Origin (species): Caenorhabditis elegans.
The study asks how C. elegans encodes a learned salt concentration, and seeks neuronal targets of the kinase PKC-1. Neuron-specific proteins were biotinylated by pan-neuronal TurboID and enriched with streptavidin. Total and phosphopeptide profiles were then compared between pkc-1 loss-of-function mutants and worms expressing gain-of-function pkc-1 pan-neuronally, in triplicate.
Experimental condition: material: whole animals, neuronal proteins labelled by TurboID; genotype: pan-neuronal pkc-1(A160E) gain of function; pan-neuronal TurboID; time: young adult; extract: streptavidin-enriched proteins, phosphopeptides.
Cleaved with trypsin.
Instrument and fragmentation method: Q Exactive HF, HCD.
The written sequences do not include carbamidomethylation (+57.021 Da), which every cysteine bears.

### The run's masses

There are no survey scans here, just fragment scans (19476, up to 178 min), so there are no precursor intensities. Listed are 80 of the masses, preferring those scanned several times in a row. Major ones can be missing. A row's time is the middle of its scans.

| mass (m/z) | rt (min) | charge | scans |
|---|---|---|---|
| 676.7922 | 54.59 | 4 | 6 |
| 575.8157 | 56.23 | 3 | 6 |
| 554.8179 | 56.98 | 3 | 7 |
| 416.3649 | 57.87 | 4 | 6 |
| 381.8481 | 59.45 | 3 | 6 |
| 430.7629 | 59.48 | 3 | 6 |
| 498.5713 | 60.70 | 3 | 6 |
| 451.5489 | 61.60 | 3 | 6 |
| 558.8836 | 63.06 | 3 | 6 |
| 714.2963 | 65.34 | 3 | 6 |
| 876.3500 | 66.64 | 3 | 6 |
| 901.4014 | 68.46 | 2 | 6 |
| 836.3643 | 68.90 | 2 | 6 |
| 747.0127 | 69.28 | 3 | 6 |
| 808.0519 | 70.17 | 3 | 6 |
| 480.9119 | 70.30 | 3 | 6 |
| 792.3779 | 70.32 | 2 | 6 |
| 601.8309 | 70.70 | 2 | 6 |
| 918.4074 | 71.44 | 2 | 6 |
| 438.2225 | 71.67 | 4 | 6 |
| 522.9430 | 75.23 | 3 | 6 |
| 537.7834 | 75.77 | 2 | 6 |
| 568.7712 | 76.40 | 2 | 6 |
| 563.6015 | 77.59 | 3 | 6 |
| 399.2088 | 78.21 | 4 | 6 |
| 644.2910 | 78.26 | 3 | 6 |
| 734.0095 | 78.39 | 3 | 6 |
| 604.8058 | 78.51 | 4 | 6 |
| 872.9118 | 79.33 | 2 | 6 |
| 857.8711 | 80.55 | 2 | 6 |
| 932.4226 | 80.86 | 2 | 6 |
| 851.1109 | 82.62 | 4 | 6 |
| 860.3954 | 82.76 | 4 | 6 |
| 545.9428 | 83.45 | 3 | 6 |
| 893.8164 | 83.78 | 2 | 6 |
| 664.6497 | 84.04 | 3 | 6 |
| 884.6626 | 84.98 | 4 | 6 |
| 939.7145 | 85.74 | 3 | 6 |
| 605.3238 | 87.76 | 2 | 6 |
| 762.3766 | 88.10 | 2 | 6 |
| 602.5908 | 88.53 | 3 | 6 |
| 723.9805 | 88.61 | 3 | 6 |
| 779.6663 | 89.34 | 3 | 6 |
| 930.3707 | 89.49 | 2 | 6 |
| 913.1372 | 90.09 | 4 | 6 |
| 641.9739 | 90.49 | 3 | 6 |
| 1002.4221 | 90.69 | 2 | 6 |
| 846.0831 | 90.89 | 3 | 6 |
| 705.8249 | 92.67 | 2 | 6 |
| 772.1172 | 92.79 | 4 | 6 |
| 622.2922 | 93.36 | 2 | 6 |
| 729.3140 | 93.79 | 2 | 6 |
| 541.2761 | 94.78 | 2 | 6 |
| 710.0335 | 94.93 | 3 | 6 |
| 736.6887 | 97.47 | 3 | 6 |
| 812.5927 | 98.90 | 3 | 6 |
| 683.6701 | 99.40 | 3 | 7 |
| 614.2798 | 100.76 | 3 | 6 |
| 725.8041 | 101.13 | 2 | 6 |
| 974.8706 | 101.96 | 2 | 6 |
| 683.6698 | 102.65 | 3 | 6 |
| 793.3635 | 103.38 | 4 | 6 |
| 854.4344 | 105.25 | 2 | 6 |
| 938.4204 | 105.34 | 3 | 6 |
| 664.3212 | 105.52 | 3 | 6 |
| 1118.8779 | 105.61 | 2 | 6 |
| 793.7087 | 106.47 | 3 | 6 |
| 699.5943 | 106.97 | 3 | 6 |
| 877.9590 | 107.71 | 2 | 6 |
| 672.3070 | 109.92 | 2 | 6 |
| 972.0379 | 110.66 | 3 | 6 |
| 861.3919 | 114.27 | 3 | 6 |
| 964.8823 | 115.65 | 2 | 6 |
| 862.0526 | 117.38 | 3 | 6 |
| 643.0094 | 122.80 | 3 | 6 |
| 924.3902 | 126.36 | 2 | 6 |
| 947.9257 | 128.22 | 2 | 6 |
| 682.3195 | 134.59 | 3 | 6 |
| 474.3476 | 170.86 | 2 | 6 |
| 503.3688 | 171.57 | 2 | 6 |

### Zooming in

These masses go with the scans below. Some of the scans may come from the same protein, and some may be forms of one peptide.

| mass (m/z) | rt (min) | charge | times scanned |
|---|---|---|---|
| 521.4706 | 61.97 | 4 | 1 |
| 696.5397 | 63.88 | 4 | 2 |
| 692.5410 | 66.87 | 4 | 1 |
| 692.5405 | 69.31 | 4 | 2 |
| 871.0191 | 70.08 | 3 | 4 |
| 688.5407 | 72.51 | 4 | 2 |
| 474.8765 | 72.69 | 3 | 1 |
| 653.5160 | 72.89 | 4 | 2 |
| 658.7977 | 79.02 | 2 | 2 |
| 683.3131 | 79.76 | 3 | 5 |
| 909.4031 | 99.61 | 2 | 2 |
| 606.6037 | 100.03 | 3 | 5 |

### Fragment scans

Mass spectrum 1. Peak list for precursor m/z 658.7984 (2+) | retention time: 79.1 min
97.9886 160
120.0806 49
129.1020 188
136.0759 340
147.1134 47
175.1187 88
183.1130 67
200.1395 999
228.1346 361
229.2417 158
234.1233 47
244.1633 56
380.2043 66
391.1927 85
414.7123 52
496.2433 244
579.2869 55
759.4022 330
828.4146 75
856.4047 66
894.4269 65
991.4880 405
Labelled peaks: imm. Y = 136.0759, y1 = 175.1187, a2 = 200.1395, b2 = 228.1346, y7 2+ = 380.2043, b3 = 391.1927, y8-H3PO4 2+ = 414.7123, y9-H3PO4 2+ = 496.2433, y7 = 759.4022, b8-H3PO4 = 828.4146, y9-H3PO4 = 991.4880
Peptide: NIYS(ph)PATVSER 99%
From: Bromo domain-containing protein (bet-2, Q20947)

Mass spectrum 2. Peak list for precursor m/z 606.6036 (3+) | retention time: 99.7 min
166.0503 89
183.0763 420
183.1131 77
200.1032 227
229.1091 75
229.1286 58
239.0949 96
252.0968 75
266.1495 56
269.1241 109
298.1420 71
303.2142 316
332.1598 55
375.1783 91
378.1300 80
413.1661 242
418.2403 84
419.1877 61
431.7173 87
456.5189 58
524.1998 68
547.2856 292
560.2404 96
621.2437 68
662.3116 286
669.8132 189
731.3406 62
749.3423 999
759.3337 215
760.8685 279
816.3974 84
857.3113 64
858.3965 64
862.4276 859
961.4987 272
Labelled peaks: b2-NH3 = 183.0763, b2 = 200.1032, b3-H3PO4 = 269.1241, y2 = 303.2142, y6 2+ = 375.1783, int(DDF) = 378.1300, y3 = 418.2403, y7 2+ = 431.7173, y4 = 547.2856, y5 = 662.3116, y11 2+ = 669.8132, y6 = 749.3423, b7-H3PO4 = 759.3337, y13-H3PO4 2+ = 760.8685, b7 = 857.3113, b8-H3PO4 = 858.3965, y7 = 862.4276, y8 = 961.4987
Peptide: AQS(ph)LDDFVLSDEDRK 99%
From: NAD-dependent protein deacetylase sir-2.1 (sir-2.1, Q21921)

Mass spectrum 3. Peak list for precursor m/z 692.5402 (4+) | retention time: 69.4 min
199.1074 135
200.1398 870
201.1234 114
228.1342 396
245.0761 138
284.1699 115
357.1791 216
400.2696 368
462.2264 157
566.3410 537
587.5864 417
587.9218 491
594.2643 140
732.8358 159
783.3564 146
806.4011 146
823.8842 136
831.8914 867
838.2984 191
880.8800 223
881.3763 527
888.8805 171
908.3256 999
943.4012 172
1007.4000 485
Labelled peaks: int(PT) = 199.1074, int(ED) = 245.0761, y3 = 400.2696, y7 2+ = 462.2264, y5-H3PO4 = 566.3410, y14 3+ = 587.5864, y14 3+ M+1 = 587.9218, y12-H3PO4 2+ = 732.8358, y13-H3PO4 2+ = 783.3564, y14-H3PO4 2+ = 831.8914, y14 2+ = 880.8800, b8 = 908.3256, b9-CH4SO = 943.4012, b9 = 1007.4000
Peptide: KM(ox)EDSEDGVPTYCSNDMKPS(ph)PKR 90%
From: JNK-interacting protein (unc-16, P34609)

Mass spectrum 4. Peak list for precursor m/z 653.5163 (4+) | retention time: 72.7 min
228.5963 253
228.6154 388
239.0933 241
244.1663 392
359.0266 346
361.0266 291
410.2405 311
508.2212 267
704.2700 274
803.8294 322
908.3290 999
Labelled peaks: y2 = 244.1663, y4-H3PO4 = 410.2405, y4 = 508.2212, b8 = 908.3290
Peptide: KM(ox)EDSEDGVPTYCSNDMKPS(ph)PK 60%
From: JNK-interacting protein (unc-16, P34609), if the peptide is right

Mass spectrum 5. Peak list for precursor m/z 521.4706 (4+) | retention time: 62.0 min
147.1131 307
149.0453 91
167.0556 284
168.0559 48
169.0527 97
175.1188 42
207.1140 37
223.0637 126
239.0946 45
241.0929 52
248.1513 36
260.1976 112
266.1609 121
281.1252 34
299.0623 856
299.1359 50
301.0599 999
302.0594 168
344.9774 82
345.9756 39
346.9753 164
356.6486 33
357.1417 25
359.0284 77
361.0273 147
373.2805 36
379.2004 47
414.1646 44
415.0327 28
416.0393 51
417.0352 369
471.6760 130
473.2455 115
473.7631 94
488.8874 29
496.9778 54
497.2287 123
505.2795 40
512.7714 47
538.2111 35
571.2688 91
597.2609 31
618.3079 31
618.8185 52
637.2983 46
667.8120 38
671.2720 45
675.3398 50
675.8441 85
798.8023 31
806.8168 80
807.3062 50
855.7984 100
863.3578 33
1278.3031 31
Labelled peaks: y1 = 147.1131, b2-H2O = 248.1513, y2 = 260.1976, b2 = 266.1609, b5 2+ = 299.1359, b6 2+ = 356.6486, y3 = 373.2805, b7 2+ = 414.1646, b8 2+ = 471.6760, precursor-H3PO4 4+ = 496.9778, precursor-H3PO4 4+ M+1 = 497.2287, y9 2+ = 571.2688, b5 = 597.2609, y11-H3PO4 2+ = 637.2983, b14-H3PO4 2+ = 806.8168, b14 2+ = 855.7984, b15-H3PO4 2+ = 863.3578
Peptide: HKSEDDDDTRNS(ph)DDILK 80%; HKSEDDDDT(ph)RNSDDILK 20%
The fragments leave the site open.
From: NAD-dependent protein deacetylase sir-2.1 (sir-2.1, Q21921)

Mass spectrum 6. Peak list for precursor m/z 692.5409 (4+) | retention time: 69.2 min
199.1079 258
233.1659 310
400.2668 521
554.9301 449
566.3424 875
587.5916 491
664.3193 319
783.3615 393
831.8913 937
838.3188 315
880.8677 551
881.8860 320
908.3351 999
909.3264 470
The same precursor as scan 3 and at about the same time. Shared peaks include scan 3's b8, y3, y14 2+ and y14 3+.
Labelled peaks: int(PT) = 199.1079, y3 = 400.2668, y5-H3PO4 = 566.3424, y14 3+ = 587.5916, y5 = 664.3193, y13-H3PO4 2+ = 783.3615, y14-H3PO4 2+ = 831.8913, y14 2+ = 880.8677, b8 = 908.3351
Peptide: KM(ox)EDSEDGVPTYCSNDMKPS(ph)PKR 60%
From: JNK-interacting protein (unc-16, P34609), if the peptide is right

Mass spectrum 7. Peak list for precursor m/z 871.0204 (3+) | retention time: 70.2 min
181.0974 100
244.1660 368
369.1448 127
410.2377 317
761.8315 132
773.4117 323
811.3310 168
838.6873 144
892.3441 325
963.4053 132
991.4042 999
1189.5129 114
Labelled peaks: y2 = 244.1660, y4-H3PO4 = 410.2377, y13-H3PO4 2+ = 761.8315, b8 = 892.3441, a9 = 963.4053, b9 = 991.4042, b11 = 1189.5129
Peptide: KMEDSEDGVPTYCSNDM(ox)KPS(ph)PK 60%
From: JNK-interacting protein (unc-16, P34609), if the peptide is right

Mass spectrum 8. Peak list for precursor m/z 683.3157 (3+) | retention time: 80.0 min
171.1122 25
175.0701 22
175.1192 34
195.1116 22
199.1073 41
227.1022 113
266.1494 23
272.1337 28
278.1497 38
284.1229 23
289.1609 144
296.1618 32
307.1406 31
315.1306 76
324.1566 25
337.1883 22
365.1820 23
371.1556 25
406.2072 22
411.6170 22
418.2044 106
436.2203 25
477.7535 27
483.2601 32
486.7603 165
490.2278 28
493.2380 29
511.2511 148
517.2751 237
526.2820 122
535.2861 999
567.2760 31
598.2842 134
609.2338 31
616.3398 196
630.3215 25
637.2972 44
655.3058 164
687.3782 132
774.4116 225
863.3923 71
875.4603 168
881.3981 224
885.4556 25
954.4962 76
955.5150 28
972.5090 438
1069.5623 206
Labelled peaks: int(AV) = 171.1122, b2 = 175.0701, y1 = 175.1192, int(PP) = 195.1116, int(PT) = 199.1073, int(PE) = 227.1022, y2-NH3 = 272.1337, int(PPT-H2O) = 278.1497, int(GPE) = 284.1229, y2 = 289.1609, int(PPT) = 296.1618, b4-H3PO4 = 315.1306, int(PEP) = 324.1566, int(SGPE) = 371.1556, y3 = 418.2044, y9-H2O 2+ = 477.7535, y9 2+ = 486.7603, b6-H3PO4 = 511.2511, y4 = 517.2751, y10-H2O 2+ = 526.2820, y10 2+ = 535.2861, int(PVSGPE) = 567.2760, b7-H3PO4 = 598.2842, b6 = 609.2338, y5 = 616.3398, b8-H3PO4 = 655.3058, y6 = 687.3782, y7 = 774.4116, y8 = 875.4603, b10-H3PO4 = 881.3981, y9-H2O = 954.4962, y9 = 972.5090, y10 = 1069.5623
Peptide: SSAS(ph)PVSGPEPPTSAVVENR 90%; S(ph)SASPVSGPEPPTSAVVENR 5%
The fragments leave the site open.
From: Bromo domain-containing protein (bet-2, Q20947)

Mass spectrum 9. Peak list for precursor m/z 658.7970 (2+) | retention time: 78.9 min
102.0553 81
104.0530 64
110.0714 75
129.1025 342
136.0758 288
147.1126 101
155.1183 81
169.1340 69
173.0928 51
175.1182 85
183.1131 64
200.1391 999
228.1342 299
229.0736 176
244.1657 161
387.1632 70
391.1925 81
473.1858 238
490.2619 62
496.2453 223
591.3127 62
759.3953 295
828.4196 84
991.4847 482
Same precursor as scan 1 and at about the same time. Recurring here: scan 1's b2, b3, y1 and y7.
Labelled peaks: imm. E = 102.0553, imm. Y = 136.0758, int(AT) = 173.0928, y1 = 175.1182, a2 = 200.1391, b2 = 228.1342, b3 = 391.1925, y4 = 490.2619, y9-H3PO4 2+ = 496.2453, y5 = 591.3127, y7 = 759.3953, b8-H3PO4 = 828.4196, y9-H3PO4 = 991.4847
Peptide: NIYS(ph)PATVSER 99%
From: Bromo domain-containing protein (bet-2, Q20947)

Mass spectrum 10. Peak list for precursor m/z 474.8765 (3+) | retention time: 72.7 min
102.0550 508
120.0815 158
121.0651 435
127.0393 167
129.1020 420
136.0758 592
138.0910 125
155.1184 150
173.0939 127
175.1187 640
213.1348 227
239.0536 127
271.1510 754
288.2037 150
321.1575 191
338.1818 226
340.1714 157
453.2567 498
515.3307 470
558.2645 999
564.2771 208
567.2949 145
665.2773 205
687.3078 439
Labelled peaks: imm. E = 102.0550, imm. Y = 136.0758, y1 = 175.1187, b2 = 271.1510, y2-NH3 = 321.1575, y2 = 338.1818, b3-H3PO4 = 340.1714, b4-H3PO4 = 453.2567, y4 = 558.2645, b5-H3PO4 = 567.2949, b5 = 665.2773, y5 = 687.3078
Peptide: RNS(ph)LNAEGYYR 99%
From: Rap1GAP (Q86RS9)

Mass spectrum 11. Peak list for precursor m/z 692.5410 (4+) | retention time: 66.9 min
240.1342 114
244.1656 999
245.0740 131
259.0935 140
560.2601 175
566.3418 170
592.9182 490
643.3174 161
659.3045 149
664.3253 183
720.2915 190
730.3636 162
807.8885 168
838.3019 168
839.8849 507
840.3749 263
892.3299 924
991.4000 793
Labelled peaks: int(ED) = 245.0740, y5-H3PO4 = 566.3418, y14 3+ = 592.9182, y11-H3PO4 2+ = 659.3045, y5 = 664.3253, b6 = 720.2915, y14-H3PO4 2+ = 839.8849, b8 = 892.3299, b9 = 991.4000
Peptide: KMEDSEDGVPTYCSNDM(ox)KPS(ph)PKR 60%
From: JNK-interacting protein (unc-16, P34609), if the peptide is right

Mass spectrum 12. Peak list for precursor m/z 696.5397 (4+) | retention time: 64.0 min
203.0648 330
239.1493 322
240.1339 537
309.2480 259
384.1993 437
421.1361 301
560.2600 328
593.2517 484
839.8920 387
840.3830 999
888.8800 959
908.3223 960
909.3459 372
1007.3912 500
Labelled peaks: y14-H3PO4 2+ = 839.8920, y14 2+ = 888.8800, b8 = 908.3223, b9 = 1007.3912
Peptide: KM(ox)EDSEDGVPTYCSNDM(ox)KPS(ph)PKR 35%; KM(ox)EDSEDGVPTYCS(ph)NDM(ox)KPSPKR 15%; KM(ox)EDSEDGVPT(ph)YCSNDM(ox)KPSPKR 5%
The fragments leave the site open.
From: JNK-interacting protein (unc-16, P34609), if the peptide is right

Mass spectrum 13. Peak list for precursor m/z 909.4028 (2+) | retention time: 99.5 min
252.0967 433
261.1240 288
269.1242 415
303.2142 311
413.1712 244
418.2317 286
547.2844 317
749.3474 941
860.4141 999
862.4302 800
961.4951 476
The same neutral mass as scan 2, at another charge and at about the same time. Shared peaks include scan 2's y2, y4, y6, y7 and y8.
Labelled peaks: b3-H3PO4 = 269.1242, y2 = 303.2142, y4 = 547.2844, y6 = 749.3474, precursor-H3PO4 2+ = 860.4141, y7 = 862.4302, y8 = 961.4951
Peptide: AQS(ph)LDDFVLSDEDRK 90%
From: NAD-dependent protein deacetylase sir-2.1 (sir-2.1, Q21921)

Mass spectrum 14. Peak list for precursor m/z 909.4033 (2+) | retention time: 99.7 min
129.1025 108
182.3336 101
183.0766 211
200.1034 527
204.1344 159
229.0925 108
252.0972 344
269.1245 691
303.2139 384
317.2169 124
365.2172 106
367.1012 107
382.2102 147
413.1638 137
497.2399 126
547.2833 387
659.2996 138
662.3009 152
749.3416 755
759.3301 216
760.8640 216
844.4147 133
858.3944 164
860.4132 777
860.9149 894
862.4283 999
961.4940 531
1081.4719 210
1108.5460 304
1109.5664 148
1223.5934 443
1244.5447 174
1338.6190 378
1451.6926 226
Same precursor as scan 13 and at about the same time. Shared peaks include scan 13's y2, y4, y6, y7 and y8.
Labelled peaks: y1-H2O = 129.1025, b2-NH3 = 183.0766, b2 = 200.1034, b3-H3PO4 = 269.1245, y2 = 303.2139, b3 = 367.1012, b4-H3PO4 = 382.2102, b5-H3PO4 = 497.2399, y4 = 547.2833, y6 = 749.3416, b7-H3PO4 = 759.3301, y13-H3PO4 2+ = 760.8640, y7-H2O = 844.4147, b8-H3PO4 = 858.3944, precursor-H3PO4 2+ = 860.4132, precursor-H3PO4 2+ M+1 = 860.9149, y7 = 862.4283, y8 = 961.4940, y10 = 1223.5934, y11 = 1338.6190, y12 = 1451.6926
Peptide: AQS(ph)LDDFVLSDEDRK 99%
From: NAD-dependent protein deacetylase sir-2.1 (sir-2.1, Q21921)

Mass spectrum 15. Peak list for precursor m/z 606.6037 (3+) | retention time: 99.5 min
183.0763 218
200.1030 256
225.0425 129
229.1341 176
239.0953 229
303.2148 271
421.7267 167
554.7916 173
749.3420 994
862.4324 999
Same precursor as scan 2 and at about the same time. The peaks in common include scan 2's b2, y2, y6 and y7.
Labelled peaks: b2-NH3 = 183.0763, b2 = 200.1030, y2 = 303.2148, y9 2+ = 554.7916, y6 = 749.3420, y7 = 862.4324
Peptide: AQS(ph)LDDFVLSDEDRK 90%
From: NAD-dependent protein deacetylase sir-2.1 (sir-2.1, Q21921)

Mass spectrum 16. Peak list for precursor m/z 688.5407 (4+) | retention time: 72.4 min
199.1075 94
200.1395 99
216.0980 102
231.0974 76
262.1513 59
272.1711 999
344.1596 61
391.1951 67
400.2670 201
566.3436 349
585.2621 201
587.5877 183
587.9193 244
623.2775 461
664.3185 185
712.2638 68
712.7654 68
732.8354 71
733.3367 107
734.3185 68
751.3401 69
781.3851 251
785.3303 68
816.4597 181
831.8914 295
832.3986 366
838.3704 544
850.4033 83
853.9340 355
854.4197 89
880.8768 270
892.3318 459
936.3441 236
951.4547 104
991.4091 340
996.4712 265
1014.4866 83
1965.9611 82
Relative to scan 3, the neutral mass is about 16.00 Da lighter. The peaks in common include scan 3's y3, y14 2+ and y14 3+. Moved by the same mass: that scan's b8 to 892.3318, b9 to 991.4091.
Labelled peaks: y3 = 400.2670, y5-H3PO4 = 566.3436, y14 3+ = 587.5877, y14 3+ M+1 = 587.9193, y5 = 664.3185, y12-H3PO4 2+ = 732.8354, y12-H3PO4 2+ M+1 = 733.3367, y14-H3PO4 2+ = 831.8914, y14-H3PO4 2+ M+1 = 832.3986, y14 2+ = 880.8768, b8 = 892.3318, b9 = 991.4091
Peptide: KMEDSEDGVPTYCSNDMKPS(ph)PKR 60%
From: JNK-interacting protein (unc-16, P34609), if the peptide is right

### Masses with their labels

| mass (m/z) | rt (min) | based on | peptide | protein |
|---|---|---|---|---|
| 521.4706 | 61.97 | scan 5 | HKSEDDDDTRNS(ph)DDILK (site uncertain) | sir-2.1 |
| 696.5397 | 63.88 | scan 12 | KM(ox)EDSEDGVPTYCSNDM(ox)KPS(ph)PKR (only a guess) | unc-16, if the peptide is right |
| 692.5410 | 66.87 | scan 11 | KMEDSEDGVPTYCSNDM(ox)KPS(ph)PKR (uncertain) | unc-16, if the peptide is right |
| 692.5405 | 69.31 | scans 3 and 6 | KM(ox)EDSEDGVPTYCSNDMKPS(ph)PKR | unc-16 |
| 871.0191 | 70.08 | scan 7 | KMEDSEDGVPTYCSNDM(ox)KPS(ph)PK (uncertain) | unc-16, if the peptide is right |
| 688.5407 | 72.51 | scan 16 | KMEDSEDGVPTYCSNDMKPS(ph)PKR (uncertain) | unc-16, if the peptide is right |
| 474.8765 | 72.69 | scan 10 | RNS(ph)LNAEGYYR | Rap1GAP (Q86RS9) |
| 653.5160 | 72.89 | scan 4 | KM(ox)EDSEDGVPTYCSNDMKPS(ph)PK (uncertain) | unc-16, if the peptide is right |
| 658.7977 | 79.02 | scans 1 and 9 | NIYS(ph)PATVSER | bet-2 |
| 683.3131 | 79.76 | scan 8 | SSAS(ph)PVSGPEPPTSAVVENR (site uncertain) | bet-2 |
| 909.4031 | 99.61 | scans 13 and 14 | AQS(ph)LDDFVLSDEDRK | sir-2.1 |
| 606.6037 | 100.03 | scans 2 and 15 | AQS(ph)LDDFVLSDEDRK | sir-2.1 |

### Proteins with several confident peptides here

- Scans 1, 8 and 9: 2 peptides of Bromo domain-containing protein (bet-2, Q20947). These scans cover residues 64-83 and 830-840 of its 1209 residues.
- Scans 2, 5, 13, 14 and 15: 2 peptides of NAD-dependent protein deacetylase sir-2.1 (sir-2.1, Q21921). These scans cover residues 463-479 and 554-568 of its 607 residues.